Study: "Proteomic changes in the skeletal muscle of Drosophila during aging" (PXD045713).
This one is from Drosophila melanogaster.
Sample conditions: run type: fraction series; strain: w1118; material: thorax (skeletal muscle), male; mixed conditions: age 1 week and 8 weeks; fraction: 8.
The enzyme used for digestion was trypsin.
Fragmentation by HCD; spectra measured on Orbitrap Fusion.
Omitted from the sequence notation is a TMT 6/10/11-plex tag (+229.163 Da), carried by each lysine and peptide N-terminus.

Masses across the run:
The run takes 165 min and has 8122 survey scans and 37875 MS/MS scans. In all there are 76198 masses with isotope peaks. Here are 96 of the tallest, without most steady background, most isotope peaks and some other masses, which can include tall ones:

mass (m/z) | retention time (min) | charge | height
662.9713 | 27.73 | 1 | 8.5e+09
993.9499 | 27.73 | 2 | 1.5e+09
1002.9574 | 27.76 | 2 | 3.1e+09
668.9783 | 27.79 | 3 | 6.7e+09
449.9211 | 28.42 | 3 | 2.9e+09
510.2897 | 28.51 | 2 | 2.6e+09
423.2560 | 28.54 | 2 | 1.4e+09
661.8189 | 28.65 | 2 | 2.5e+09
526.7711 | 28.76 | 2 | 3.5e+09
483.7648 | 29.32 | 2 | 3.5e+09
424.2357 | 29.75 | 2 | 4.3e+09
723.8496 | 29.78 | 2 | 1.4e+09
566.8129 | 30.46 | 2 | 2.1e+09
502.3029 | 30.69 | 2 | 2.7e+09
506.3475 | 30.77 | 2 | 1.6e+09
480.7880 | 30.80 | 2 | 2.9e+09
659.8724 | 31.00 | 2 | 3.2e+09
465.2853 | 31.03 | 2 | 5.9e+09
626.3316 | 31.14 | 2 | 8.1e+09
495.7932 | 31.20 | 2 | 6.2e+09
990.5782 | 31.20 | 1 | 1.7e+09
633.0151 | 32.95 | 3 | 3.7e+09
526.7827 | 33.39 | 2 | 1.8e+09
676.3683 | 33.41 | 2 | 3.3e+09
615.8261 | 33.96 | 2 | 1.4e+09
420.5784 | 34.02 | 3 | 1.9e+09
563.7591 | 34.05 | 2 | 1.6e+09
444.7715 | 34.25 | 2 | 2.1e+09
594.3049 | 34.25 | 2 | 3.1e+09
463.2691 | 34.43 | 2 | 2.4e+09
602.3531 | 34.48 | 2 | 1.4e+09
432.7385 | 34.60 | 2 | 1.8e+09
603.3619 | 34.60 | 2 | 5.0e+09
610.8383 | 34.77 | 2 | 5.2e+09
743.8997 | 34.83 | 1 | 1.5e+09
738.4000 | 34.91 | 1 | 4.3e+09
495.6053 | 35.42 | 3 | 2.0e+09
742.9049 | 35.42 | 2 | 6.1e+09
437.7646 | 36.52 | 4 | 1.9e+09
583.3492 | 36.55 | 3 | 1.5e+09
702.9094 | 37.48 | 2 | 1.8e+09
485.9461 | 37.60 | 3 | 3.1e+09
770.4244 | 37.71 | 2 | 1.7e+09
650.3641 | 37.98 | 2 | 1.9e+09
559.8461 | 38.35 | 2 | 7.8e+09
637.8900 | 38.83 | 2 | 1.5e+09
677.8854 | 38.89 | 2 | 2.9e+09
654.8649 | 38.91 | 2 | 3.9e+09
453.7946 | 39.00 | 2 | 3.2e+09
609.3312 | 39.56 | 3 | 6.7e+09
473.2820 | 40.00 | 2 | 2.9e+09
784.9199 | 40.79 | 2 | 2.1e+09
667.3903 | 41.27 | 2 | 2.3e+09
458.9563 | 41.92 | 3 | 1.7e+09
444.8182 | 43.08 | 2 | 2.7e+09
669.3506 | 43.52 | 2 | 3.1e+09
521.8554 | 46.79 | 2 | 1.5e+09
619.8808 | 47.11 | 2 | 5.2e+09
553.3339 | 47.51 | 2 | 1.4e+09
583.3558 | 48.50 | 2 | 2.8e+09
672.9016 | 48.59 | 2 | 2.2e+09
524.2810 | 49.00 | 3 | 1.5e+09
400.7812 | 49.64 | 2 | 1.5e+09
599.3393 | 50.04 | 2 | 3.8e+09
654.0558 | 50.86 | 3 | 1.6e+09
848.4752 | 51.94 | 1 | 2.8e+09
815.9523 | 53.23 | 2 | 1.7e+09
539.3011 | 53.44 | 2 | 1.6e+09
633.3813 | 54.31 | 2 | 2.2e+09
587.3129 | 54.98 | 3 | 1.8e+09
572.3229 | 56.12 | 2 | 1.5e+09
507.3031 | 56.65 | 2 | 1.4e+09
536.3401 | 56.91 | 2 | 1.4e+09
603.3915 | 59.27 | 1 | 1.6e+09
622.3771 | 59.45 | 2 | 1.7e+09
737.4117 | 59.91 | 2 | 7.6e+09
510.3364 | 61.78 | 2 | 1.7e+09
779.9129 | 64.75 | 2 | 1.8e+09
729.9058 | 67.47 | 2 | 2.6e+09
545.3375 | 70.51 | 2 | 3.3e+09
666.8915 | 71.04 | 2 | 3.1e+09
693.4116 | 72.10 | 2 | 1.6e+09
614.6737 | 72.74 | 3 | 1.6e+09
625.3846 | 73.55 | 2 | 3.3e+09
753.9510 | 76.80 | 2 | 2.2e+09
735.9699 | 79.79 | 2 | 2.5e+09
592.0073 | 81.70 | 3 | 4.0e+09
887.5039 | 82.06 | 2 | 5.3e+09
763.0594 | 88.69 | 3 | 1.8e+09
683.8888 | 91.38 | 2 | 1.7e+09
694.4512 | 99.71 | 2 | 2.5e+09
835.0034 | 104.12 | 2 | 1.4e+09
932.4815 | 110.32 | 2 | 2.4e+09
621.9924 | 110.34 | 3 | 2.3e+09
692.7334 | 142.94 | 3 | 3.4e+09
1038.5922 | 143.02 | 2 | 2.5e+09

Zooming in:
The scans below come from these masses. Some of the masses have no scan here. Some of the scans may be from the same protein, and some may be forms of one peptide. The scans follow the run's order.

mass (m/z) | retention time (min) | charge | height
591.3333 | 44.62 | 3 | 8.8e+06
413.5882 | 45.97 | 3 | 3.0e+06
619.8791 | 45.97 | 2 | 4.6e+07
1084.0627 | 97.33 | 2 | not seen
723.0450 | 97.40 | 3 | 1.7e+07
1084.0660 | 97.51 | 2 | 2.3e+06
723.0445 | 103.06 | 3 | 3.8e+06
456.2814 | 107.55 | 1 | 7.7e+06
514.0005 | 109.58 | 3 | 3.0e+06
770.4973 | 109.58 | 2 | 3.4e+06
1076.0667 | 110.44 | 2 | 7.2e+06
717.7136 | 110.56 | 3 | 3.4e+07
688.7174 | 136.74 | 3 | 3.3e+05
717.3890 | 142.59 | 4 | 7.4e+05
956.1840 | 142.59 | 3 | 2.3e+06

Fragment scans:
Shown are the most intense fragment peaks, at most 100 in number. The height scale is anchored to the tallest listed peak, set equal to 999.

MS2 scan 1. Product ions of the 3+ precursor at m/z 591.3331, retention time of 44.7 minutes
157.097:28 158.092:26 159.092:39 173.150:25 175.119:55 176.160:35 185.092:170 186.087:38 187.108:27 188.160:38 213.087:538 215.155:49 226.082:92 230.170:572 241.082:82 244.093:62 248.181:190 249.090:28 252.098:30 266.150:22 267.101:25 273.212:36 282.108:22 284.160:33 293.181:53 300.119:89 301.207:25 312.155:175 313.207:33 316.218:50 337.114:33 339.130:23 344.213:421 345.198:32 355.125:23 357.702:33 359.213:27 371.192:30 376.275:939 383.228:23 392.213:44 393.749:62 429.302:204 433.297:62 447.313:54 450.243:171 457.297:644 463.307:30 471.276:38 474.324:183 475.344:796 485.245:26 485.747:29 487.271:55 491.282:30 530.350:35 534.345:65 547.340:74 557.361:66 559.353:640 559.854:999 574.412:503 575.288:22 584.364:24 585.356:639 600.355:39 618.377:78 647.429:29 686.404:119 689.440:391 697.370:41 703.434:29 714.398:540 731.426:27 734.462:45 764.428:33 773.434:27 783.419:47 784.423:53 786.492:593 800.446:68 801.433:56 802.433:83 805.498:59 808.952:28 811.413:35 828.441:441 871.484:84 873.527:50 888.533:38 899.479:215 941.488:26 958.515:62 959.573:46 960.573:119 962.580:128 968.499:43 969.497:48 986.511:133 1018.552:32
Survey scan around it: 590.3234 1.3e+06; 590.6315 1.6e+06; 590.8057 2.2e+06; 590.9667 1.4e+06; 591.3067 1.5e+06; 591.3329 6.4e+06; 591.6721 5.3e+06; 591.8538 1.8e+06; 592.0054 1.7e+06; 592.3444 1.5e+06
Sequence: NIQENASPDVVK
Probability: 90%
Competing matches: none close
Protein: Ras-related protein Rab-1 (RabX4, Q9VC31)
Annotated peaks:
ion	m/z
internal SP-CO	157.097
internal NA-CO	158.092
internal SP	185.092
internal NA	186.087
internal PD	213.087
internal EN-H2O	226.082
intact tag	230.170
internal EN	244.093
internal SPD-H2O	282.108
internal SPD	300.119
internal PDV	312.155
a1	316.218
b1	344.213
internal IQE	371.192
y1	376.275
y5(2+)	393.749
a2	429.302
b2	457.297
y2	475.344
a3	557.361
y3	574.412
b3	585.356
a4	686.404
y4	689.440
b4-NH3	697.370
b4	714.398
y5	786.492
a5	800.446
b5-NH3	811.413
b5	828.441
a6	871.484
y6	873.527
b6	899.479
a7	958.515
b7-H2O	968.499
b7-H2O M+1	969.497
b7	986.511

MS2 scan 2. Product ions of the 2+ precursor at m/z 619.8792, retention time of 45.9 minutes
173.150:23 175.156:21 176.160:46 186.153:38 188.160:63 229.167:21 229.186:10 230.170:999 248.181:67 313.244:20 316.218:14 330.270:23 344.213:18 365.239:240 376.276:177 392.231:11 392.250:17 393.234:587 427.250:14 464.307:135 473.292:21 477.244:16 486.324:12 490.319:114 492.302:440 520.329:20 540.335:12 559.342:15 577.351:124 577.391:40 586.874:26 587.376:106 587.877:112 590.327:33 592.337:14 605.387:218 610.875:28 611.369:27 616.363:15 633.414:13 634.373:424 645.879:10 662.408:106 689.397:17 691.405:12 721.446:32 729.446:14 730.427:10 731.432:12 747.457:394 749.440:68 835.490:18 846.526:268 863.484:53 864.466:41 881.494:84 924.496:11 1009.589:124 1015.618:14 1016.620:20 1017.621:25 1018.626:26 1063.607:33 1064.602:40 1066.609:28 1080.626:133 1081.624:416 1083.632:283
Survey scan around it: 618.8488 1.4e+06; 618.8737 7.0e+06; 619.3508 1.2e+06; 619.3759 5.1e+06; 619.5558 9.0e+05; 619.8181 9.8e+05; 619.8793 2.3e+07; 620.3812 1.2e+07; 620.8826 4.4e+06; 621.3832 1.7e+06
Sequence: YVLGSNK
Probability: 99%
Competing matches: none close
Protein: Mitochondrial 2-oxoglutarate/malate carrier protein (Dmel\CG1907, Q9VAJ9)
Annotated peaks:
ion	m/z
intact tag	230.170
a1	365.239
y1	376.276
b1	393.234
a2	464.307
y2-NH3	473.292
y2	490.319
b2	492.302
y3-H2O	559.342
y3	577.351
a3	577.391
b3-H2O	587.376
b3	605.387
parent-H2O(2+)	610.875
parent-NH3(2+)	611.369
y4-H2O	616.363
y4	634.373
b4	662.408
a5	721.446
y5-H2O	729.446
y5-NH3	730.427
b5-H2O	731.432
y5	747.457
b5	749.440
a6	835.490
y6	846.526
b6	863.484

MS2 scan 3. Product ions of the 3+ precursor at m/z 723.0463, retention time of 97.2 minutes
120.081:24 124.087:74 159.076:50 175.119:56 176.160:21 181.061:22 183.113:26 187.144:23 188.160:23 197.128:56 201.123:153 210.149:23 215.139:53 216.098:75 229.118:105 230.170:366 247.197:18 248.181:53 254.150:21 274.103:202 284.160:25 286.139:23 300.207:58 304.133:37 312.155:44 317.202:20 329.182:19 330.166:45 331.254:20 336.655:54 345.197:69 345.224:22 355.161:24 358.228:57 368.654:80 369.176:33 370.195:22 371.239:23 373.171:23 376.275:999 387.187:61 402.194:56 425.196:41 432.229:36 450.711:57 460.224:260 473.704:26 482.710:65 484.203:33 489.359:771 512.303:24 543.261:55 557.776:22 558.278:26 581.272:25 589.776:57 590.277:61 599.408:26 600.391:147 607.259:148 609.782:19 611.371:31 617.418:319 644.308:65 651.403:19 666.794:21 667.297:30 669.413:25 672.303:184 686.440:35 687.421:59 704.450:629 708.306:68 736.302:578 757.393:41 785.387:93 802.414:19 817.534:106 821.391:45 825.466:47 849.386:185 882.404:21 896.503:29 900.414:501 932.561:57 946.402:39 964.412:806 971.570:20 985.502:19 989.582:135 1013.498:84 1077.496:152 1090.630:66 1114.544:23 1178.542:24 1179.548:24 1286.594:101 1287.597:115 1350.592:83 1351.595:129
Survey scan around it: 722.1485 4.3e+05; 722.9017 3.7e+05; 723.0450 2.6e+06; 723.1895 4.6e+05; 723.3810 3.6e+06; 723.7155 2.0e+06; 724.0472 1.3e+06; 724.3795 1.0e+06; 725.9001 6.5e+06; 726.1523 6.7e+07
Sequence: DDM(+15.99)ELDLTGDLSQLK
Probability: 99%
Competing matches: none close
Protein: Rho GDP-dissociation inhibitor 3 (RhoGDI, Q9VW59)
Annotated peaks:
ion	m/z
internal TG	159.076
internal LS-H2O	183.113
internal LT-CO	187.144
internal LT-H2O	197.128
internal LS	201.123
internal LT	215.139
internal SQ	216.098
internal LD	229.118
intact tag	230.170
internal TGD	274.103
internal GDL	286.139
internal DLT-H2O	312.155
a1	317.202
internal LSQ	329.182
internal DLT	330.166
b1	345.197
internal GDLS	373.171
y1	376.275
internal DLTG	387.187
a2	432.229
b2	460.224
y2	489.359
b3-CH4SO	543.261
y3-H2O	599.408
y3-NH3	600.391
b3	607.259
y3	617.418
b4-CH4SO	672.303
y4-H2O	686.440
y4-NH3	687.421
y4	704.450
a4	708.306
b4	736.302
b5-CH4SO	785.387
y5	817.534
a5	821.391
b5	849.386
b6-CH4SO	900.414
y6	932.561
b6-H2O	946.402
b6	964.412
y7-H2O	971.570
y7	989.582
b7-CH4SO	1013.498
b7	1077.496
y8	1090.630
b8-CH4SO	1114.544
b8	1178.542
b8 M+1	1179.548
b10-CH4SO	1286.594
b10-CH4SO M+1	1287.597
b10	1350.592
b10 M+1	1351.595

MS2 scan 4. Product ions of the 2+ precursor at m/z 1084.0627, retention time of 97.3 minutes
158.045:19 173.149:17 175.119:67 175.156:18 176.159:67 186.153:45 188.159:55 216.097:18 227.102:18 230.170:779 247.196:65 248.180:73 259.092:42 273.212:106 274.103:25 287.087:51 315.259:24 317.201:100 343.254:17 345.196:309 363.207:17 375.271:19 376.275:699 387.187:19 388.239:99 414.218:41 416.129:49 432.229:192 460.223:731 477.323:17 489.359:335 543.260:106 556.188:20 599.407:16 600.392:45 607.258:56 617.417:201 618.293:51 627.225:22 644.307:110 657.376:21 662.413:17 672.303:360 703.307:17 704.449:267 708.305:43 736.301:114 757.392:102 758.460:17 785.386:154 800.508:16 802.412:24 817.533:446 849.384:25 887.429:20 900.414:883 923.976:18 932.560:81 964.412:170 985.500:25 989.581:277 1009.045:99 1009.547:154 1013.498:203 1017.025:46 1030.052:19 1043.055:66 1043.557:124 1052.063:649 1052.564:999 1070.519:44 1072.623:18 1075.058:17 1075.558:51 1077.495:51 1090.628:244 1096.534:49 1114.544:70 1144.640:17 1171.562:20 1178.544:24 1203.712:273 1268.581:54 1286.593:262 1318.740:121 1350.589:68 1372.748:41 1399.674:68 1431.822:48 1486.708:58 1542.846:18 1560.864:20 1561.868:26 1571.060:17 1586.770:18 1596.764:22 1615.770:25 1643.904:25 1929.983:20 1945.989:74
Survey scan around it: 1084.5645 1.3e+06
Same neutral mass as scan 3, at another charge and at about the same time. Shared peaks include scan 3's y1, y2, y3, y4, y5, y6, y7 and y8.
Sequence: DDM(+15.99)ELDLTGDLSQLK
Probability: 99%
Competing matches: none close
Protein: Rho GDP-dissociation inhibitor 3 (RhoGDI, Q9VW59)
Annotated peaks:
ion	m/z
internal SQ	216.097
intact tag	230.170
internal TGD	274.103
a1	317.201
b1	345.196
y1	376.275
internal DLTG	387.187
a2	432.229
b2	460.223
y2	489.359
b3-CH4SO	543.260
y3-H2O	599.407
y3-NH3	600.392
b3	607.258
y3	617.417
b4-CH4SO	672.303
y4	704.449
a4	708.305
b4	736.301
b5-CH4SO	785.386
y5-NH3	800.508
y5	817.533
b5	849.384
b6-CH4SO	900.414
y6	932.560
b6	964.412
y7	989.581
b7-CH4SO	1013.498
parent-CH4SO(2+)	1052.063
parent-CH4SO(2+) M+1	1052.564
y8-H2O	1072.623
parent-H2O(2+)	1075.058
parent-NH3(2+)	1075.558
b7	1077.495
y8	1090.628
b8-CH4SO	1114.544
b9-CH4SO	1171.562
b8	1178.544
y9	1203.712
b10-CH4SO	1286.593
y10	1318.740
b10	1350.589
b11-CH4SO	1399.674
y11	1431.822
b12-CH4SO	1486.708
y12-H2O	1542.846
y12	1560.864
y12 M+1	1561.868
y13-CH4SO	1643.904

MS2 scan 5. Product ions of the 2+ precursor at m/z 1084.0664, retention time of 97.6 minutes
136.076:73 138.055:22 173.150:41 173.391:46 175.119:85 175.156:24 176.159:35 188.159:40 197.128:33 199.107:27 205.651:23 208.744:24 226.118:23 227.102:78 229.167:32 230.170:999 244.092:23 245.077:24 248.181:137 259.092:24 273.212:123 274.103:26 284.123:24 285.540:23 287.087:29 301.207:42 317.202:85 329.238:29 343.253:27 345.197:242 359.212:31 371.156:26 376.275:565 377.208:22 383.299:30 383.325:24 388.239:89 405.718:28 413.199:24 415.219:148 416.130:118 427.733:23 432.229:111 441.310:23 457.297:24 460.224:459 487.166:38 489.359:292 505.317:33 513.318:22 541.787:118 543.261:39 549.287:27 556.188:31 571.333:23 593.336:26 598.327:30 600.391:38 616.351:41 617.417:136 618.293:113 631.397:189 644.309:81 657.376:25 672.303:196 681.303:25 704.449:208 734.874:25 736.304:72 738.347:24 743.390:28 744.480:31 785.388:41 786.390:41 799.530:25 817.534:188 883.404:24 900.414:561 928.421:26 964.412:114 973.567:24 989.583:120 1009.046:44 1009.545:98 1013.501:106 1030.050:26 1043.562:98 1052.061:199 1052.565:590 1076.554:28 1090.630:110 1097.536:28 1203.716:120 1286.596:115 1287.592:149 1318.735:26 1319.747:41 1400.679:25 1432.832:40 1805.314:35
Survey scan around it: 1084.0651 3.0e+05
Same neutral mass as scan 3, at another charge and at about the same time. The peaks in common include that scan's b6, y1, y2, y3, y4, y5, y7 and y8.
Sequence: DDM(+15.99)ELDLTGDLSQLK
Probability: 99%
Competing matches: none close
Protein: Rho GDP-dissociation inhibitor 3 (RhoGDI, Q9VW59)
Annotated peaks:
ion	m/z
intact tag	230.170
internal TGD	274.103
a1	317.202
b1	345.197
y1	376.275
a2	432.229
b2	460.224
y2	489.359
b3-CH4SO	543.261
y3-NH3	600.391
y3	617.417
b4-CH4SO	672.303
y4	704.449
b4	736.304
b5-CH4SO	785.388
b5-CH4SO M+1	786.390
y5-H2O	799.530
y5	817.534
b6-CH4SO	900.414
b6	964.412
y7	989.583
b7-CH4SO	1013.501
parent-CH4SO(2+)	1052.061
y8	1090.630
y9	1203.716
b10-CH4SO	1286.596
b10-CH4SO M+1	1287.592
y10	1318.735
y10 M+1	1319.747

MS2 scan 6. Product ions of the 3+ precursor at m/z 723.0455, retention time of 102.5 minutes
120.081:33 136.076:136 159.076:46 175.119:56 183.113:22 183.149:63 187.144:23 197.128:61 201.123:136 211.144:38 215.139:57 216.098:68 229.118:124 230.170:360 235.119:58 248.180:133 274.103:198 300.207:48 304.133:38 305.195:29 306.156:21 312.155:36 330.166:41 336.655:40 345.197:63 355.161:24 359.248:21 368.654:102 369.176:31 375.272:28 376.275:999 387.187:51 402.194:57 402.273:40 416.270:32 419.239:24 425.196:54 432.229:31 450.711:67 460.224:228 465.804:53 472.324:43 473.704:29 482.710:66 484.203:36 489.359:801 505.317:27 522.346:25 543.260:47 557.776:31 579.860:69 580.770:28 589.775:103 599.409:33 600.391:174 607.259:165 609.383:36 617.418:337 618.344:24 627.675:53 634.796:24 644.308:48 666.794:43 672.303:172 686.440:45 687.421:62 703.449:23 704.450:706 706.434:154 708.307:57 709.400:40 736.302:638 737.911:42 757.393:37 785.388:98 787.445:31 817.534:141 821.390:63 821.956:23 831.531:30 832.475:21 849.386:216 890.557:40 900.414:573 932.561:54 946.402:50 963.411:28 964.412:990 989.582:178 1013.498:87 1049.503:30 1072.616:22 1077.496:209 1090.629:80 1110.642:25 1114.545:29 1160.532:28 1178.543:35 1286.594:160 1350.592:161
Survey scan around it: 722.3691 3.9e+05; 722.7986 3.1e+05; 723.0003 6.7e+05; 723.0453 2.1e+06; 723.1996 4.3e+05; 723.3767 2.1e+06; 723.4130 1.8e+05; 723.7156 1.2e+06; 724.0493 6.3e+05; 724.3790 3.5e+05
Same precursor as scan 3, but 5 min later. The peaks in common include scan 3's y1, y2, y3, y4, y5, y6, y7 and y8.
Sequence: DDM(+15.99)ELDLTGDLSQLK
Probability: 99%
Competing matches: none close
Protein: Rho GDP-dissociation inhibitor 3 (RhoGDI, Q9VW59)
Annotated peaks:
ion	m/z
internal TG	159.076
internal LS-H2O	183.113
internal LT-CO	187.144
internal LT-H2O	197.128
internal LS	201.123
internal LT	215.139
internal SQ	216.098
internal LD	229.118
intact tag	230.170
internal TGD	274.103
internal DLT-H2O	312.155
internal DLT	330.166
b1	345.197
y1-NH3	359.248
y1	376.275
internal DLTG	387.187
a2	432.229
b2	460.224
y2	489.359
b3-CH4SO	543.260
y3-H2O	599.409
y3-NH3	600.391
b3	607.259
y3	617.418
b4-CH4SO	672.303
y4-H2O	686.440
y4-NH3	687.421
y4	704.450
a4	708.307
b4	736.302
b5-CH4SO	785.388
y5	817.534
a5	821.390
b5	849.386
b6-CH4SO	900.414
y6	932.561
b6-H2O	946.402
b6	964.412
y7	989.582
b7-CH4SO	1013.498
a7	1049.503
y8-H2O	1072.616
b7	1077.496
y8	1090.629
b8-CH4SO	1114.545
b8-H2O	1160.532
b8	1178.543
b10-CH4SO	1286.594
b10	1350.592

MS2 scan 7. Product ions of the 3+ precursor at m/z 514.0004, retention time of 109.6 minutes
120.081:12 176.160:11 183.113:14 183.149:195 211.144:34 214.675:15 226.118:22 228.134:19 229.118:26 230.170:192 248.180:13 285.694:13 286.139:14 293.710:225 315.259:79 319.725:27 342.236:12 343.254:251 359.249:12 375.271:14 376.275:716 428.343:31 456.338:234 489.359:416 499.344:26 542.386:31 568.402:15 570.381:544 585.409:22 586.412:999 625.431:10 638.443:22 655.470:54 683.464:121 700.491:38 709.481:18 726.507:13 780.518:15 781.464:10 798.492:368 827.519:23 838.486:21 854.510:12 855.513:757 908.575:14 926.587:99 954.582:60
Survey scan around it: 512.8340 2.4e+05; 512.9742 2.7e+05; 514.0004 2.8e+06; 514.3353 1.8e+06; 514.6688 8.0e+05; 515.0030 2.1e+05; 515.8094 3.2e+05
Sequence: LINLDGVPIK
Probability: 99%
Competing matches: none close
Protein: Ras-related protein Rab-1 (RabX4, Q9VC31)
Annotated peaks:
ion	m/z
internal PI-CO	183.149
internal PI	211.144
internal IN	228.134
internal LD	229.118
intact tag	230.170
internal LDG	286.139
y3(2+)	293.710
a1	315.259
b1	343.254
y1-NH3	359.249
y1	376.275
a2	428.343
b2	456.338
y2	489.359
a3	542.386
y3-H2O	568.402
b3	570.381
y3	586.412
a4	655.470
b4	683.464
b5-NH3	781.464
b5	798.492
a6	827.519
b6-NH3	838.486
b6	855.513
a7	926.587
b7	954.582

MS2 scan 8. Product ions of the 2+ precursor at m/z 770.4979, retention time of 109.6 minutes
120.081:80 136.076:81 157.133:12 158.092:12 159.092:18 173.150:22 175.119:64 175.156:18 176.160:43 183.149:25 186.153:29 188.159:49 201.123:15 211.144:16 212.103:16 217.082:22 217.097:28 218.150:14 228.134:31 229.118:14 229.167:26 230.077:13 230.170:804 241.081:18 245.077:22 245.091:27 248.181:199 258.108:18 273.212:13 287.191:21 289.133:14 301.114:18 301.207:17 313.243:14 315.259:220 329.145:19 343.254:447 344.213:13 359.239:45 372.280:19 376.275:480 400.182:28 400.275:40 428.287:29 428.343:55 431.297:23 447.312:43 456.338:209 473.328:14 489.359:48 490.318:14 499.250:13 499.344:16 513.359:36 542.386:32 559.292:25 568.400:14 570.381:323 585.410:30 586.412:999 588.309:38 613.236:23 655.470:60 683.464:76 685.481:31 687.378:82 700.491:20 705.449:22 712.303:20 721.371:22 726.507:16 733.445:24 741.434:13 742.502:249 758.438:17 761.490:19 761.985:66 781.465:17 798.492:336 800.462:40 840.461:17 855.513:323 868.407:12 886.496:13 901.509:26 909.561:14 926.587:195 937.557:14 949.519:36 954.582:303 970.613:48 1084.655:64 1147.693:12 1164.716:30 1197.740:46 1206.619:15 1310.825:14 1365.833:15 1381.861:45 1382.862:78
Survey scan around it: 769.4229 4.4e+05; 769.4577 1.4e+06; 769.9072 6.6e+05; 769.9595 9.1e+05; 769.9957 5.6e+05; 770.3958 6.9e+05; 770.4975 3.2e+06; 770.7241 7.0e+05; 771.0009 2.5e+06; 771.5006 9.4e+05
The same neutral mass as scan 7, at another charge and at about the same time. Recurring here: that scan's b3, b4, b5, b6, b7, y1, y2 and y3.
Sequence: LINLDGVPIK
Probability: 99%
Competing matches: none close
Protein: Ras-related protein Rab-1 (RabX4, Q9VC31)
Annotated peaks:
ion	m/z
internal PI-CO	183.149
internal LD-CO	201.123
internal PI	211.144
internal IN	228.134
internal LD	229.118
intact tag	230.170
a1	315.259
b1	343.254
y1	376.275
internal NLDG	400.182
a2	428.343
b2	456.338
y2	489.359
a3	542.386
y3-H2O	568.400
b3	570.381
y3	586.412
a4	655.470
b4	683.464
y4	685.481
y5	742.502
parent-H2O(2+)	761.490
parent-NH3(2+)	761.985
b5-NH3	781.465
b5	798.492
b6	855.513
a7	926.587
b7-NH3	937.557
b7	954.582
y7	970.613
y8	1084.655
b9-NH3	1147.693
b9	1164.716
y9	1197.740

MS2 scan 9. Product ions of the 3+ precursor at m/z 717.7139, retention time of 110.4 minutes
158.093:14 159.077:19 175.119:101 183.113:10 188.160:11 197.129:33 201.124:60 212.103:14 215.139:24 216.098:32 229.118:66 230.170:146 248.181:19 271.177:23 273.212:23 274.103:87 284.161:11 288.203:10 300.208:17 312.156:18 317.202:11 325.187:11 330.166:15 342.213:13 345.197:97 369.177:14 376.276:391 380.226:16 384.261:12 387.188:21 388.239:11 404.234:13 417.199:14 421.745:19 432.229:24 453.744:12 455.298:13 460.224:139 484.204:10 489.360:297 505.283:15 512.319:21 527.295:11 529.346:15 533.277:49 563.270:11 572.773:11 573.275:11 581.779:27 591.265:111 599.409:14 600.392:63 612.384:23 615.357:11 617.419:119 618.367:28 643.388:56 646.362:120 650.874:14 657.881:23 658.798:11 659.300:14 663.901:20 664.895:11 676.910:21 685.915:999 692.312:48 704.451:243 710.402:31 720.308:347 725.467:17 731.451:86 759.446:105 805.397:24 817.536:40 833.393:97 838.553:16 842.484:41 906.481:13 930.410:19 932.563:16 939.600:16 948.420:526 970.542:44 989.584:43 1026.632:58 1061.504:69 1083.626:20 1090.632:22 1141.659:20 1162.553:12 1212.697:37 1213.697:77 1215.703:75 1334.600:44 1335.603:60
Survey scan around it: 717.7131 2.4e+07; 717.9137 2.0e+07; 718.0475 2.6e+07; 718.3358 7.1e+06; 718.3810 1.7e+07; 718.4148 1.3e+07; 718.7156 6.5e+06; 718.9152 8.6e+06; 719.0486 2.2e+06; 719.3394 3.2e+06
Relative to scan 4, this peptide measures about 15.99 Da lighter. Recurring here: scan 4's y1, y2, y3, y4, y5, y6, y7 and y8. Moved by the same mass: scan 4's b3 to 591.265, b4 to 720.308, b5 to 833.393, b6 to 948.420, b7 to 1061.504.
Sequence: DDMELDLTGDLSQLK
Probability: 99%
Competing matches: none close
Protein: Rho GDP-dissociation inhibitor 3 (RhoGDI, Q9VW59)
Annotated peaks:
ion	m/z
internal TG	159.077
internal LS-H2O	183.113
internal LT-H2O	197.129
internal LS	201.124
internal LT	215.139
internal SQ	216.098
internal LD	229.118
intact tag	230.170
internal TGD	274.103
internal DLT-H2O	312.156
a1	317.202
internal DLT	330.166
b1	345.197
y1	376.276
internal DLTG	387.188
a2	432.229
b2	460.224
y2	489.360
a3	563.270
b3	591.265
y3-H2O	599.409
y3-NH3	600.392
y3	617.419
y10-H2O(2+)	650.874
a4	692.312
y4	704.451
b4	720.308
a5	805.397
y5	817.536
b5	833.393
b6-H2O	930.410
y6	932.563
b6	948.420
y7	989.584
b7	1061.504
y8	1090.632
b8	1162.553
b10	1334.600
b10 M+1	1335.603

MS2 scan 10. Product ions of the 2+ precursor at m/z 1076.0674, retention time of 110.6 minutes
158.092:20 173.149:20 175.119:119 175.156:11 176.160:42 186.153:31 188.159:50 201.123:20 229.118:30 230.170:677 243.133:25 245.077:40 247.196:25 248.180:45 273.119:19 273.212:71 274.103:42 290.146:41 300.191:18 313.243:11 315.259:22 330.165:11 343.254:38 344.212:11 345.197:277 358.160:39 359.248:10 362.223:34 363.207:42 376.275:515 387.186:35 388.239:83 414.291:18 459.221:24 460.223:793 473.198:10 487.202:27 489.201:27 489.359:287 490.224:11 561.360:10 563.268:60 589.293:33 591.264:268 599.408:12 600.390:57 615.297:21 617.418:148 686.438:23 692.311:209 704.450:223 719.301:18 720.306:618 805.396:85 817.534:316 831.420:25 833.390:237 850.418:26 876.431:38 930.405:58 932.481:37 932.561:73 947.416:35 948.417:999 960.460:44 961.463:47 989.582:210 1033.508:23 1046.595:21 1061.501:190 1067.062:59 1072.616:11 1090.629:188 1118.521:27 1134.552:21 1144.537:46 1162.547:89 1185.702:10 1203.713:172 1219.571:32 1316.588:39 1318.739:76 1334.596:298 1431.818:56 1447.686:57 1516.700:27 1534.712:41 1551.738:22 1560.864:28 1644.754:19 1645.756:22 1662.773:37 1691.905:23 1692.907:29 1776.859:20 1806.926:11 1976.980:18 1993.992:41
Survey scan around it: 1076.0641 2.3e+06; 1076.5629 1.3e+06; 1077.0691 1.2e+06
The same neutral mass as scan 9, at another charge and at about the same time. Recurring here: that scan's y1, y2, y3, y4, y5, y6, y7 and y8.
Sequence: DDMELDLTGDLSQLK
Probability: 99%
Competing matches: none close
Protein: Rho GDP-dissociation inhibitor 3 (RhoGDI, Q9VW59)
Annotated peaks:
ion	m/z
internal LS	201.123
internal LD	229.118
intact tag	230.170
internal EL	243.133
internal TGD	274.103
internal DLT	330.165
b1	345.197
internal ELD	358.160
y1-NH3	359.248
y1	376.275
internal DLTG	387.186
b2	460.223
internal DMEL	489.201
y2	489.359
a3	563.268
b3	591.264
y3-H2O	599.408
y3-NH3	600.390
y3	617.418
y4-H2O	686.438
a4	692.311
y4	704.450
b4	720.306
a5	805.396
y5	817.534
b5	833.390
b6-H2O	930.405
y6	932.561
b6	948.417
y7	989.582
a7	1033.508
b7	1061.501
parent-H2O(2+)	1067.062
y8-H2O	1072.616
y8	1090.629
a8	1134.552
b8-H2O	1144.537
b8	1162.547
y9-H2O	1185.702
y9	1203.713
b9	1219.571
b10-H2O	1316.588
y10	1318.739
b10	1334.596
y11	1431.818
b11	1447.686
b12-H2O	1516.700
b12	1534.712
y12	1560.864
b13-H2O	1644.754
b13-NH3	1645.756
b13	1662.773
y13	1691.905
y13 M+1	1692.907
y14	1806.926

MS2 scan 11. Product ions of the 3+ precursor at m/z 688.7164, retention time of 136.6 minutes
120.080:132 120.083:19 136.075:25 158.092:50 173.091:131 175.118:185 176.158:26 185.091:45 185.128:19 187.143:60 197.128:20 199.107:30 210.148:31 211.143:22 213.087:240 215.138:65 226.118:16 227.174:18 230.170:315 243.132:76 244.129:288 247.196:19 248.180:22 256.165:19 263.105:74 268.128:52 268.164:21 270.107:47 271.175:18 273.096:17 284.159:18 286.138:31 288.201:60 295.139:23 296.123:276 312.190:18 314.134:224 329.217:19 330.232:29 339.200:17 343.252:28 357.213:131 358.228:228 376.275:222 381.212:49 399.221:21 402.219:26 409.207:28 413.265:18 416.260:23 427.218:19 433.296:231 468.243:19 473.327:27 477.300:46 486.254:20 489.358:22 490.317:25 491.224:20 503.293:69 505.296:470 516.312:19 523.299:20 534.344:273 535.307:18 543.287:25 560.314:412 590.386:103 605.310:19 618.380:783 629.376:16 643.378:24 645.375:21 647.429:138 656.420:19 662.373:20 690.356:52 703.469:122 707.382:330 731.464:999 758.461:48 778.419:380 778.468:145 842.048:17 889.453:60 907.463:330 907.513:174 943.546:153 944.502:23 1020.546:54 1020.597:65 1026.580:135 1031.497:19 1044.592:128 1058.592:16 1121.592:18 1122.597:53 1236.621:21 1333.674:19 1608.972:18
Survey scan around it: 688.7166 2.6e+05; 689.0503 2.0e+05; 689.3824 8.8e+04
Sequence: QFLLPDTLEAFGSQLR
Probability: 99%
Competing matches: none close
Protein: Uncharacterized protein (FBgn 32517, Q9VJY7)
Annotated peaks:
ion	m/z
imm(F)	120.080
y1-NH3	158.092
y1	175.118
internal PD-CO	185.091
internal TL-CO	187.143
internal TL-H2O	197.128
internal LP	211.143
internal PD	213.087
internal TL	215.138
internal LL	227.174
intact tag	230.170
internal LE	243.132
y2-NH3	271.175
y2	288.201
internal PDT-H2O	296.123
internal PDT	314.134
a1	330.232
b1	358.228
y3	416.260
internal LPDT	427.218
a2	477.300
y4	503.293
b2	505.296
y5-NH3	543.287
y5	560.314
a3	590.386
b3	618.380
y6-NH3	690.356
a4	703.469
y6	707.382
b4	731.464
y7	778.419
y8-H2O	889.453
y8	907.463
b6	943.546
y9	1020.546
b7-H2O	1026.580
b7	1044.592
y10	1121.592
y11	1236.621
y12	1333.674

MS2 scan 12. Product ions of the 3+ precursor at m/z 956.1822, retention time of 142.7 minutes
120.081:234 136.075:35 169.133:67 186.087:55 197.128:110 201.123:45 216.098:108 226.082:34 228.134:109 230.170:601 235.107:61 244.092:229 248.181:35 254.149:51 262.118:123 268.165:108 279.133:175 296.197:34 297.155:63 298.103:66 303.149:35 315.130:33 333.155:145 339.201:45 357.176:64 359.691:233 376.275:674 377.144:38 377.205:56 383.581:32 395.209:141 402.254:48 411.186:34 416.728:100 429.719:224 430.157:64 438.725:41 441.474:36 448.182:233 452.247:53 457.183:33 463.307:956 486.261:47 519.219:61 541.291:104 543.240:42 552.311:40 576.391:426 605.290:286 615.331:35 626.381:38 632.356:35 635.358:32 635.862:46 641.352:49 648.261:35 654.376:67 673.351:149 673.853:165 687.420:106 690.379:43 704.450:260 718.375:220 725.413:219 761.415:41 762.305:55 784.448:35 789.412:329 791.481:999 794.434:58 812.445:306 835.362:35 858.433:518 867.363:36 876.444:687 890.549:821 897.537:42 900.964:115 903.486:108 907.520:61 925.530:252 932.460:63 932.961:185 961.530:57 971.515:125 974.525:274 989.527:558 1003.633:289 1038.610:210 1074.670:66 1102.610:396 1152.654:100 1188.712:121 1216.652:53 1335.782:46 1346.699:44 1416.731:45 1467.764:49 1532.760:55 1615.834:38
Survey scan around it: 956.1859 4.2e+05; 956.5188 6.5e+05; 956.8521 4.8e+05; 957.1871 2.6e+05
Sequence: M(+15.99)GGNLASIINEADFNAIVSQLSK
Probability: 99%
Competing matches: none close
Protein: Lectin type C (lectin-28C, Q9VLW1)
Annotated peaks:
ion	m/z
imm(F)	120.081
internal NA	186.087
internal SI	201.123
internal SQ	216.098
internal NE-H2O	226.082
internal NL	228.134
intact tag	230.170
internal NE	244.092
internal FN	262.118
internal NEA	315.130
internal FNA	333.155
internal INE	357.176
y1	376.275
internal DFN	377.144
b1	377.205
internal NEAD	430.157
internal ADFN	448.182
y2	463.307
b4-CH4SO	541.291
y3	576.391
b4	605.290
b5-CH4SO	654.376
y4-NH3	687.420
a5	690.379
y4	704.450
b5	718.375
b6-CH4SO	725.413
a6	761.415
b6	789.412
y5	791.481
b7-CH4SO	812.445
b7-H2O	858.433
b7	876.444
y6	890.549
b8-CH4SO	925.530
a8	961.530
b8-H2O	971.515
b8	989.527
y7	1003.633
b9-CH4SO	1038.610
y8	1074.670
b9	1102.610
b10-CH4SO	1152.654
y9	1188.712
b10	1216.652
y10	1335.782
b12	1416.731
b13-CH4SO	1467.764

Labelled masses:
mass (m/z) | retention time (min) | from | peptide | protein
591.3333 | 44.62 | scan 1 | NIQENASPDVVK | RabX4
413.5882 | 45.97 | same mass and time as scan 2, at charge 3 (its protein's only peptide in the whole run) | YVLGSNK | Mitochondrial 2-oxoglutarate/malate carrier protein (Q9VAJ9) (rests on one peptide)
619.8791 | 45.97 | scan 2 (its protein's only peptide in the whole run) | YVLGSNK | Mitochondrial 2-oxoglutarate/malate carrier protein (Q9VAJ9) (rests on one peptide)
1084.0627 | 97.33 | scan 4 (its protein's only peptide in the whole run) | DDM(+15.99)ELDLTGDLSQLK | RhoGDI (rests on one peptide)
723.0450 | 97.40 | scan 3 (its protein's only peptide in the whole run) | DDM(+15.99)ELDLTGDLSQLK | RhoGDI (rests on one peptide)
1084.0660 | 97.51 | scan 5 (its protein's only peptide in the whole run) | DDM(+15.99)ELDLTGDLSQLK | RhoGDI (rests on one peptide)
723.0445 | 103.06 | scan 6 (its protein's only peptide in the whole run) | DDM(+15.99)ELDLTGDLSQLK | RhoGDI (rests on one peptide)
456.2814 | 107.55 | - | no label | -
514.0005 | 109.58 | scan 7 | LINLDGVPIK | RabX4
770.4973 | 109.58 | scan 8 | LINLDGVPIK | RabX4
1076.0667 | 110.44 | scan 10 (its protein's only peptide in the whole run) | DDMELDLTGDLSQLK | RhoGDI (rests on one peptide)
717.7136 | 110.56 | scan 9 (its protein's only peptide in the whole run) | DDMELDLTGDLSQLK | RhoGDI (rests on one peptide)
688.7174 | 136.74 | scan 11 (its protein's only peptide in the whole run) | QFLLPDTLEAFGSQLR | Uncharacterized protein (Q9VJY7) (rests on one peptide)
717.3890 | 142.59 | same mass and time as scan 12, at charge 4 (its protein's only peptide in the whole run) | M(+15.99)GGNLASIINEADFNAIVSQLSK | lectin-28C (rests on one peptide)
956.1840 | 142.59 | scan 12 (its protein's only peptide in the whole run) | M(+15.99)GGNLASIINEADFNAIVSQLSK | lectin-28C (rests on one peptide)

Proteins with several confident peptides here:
- Scans 1, 7 and 8: 2 peptides of Ras-related protein Rab-1 (RabX4, Q9VC31). These scans cover residues 49-58 and 105-116 of its 213 residues.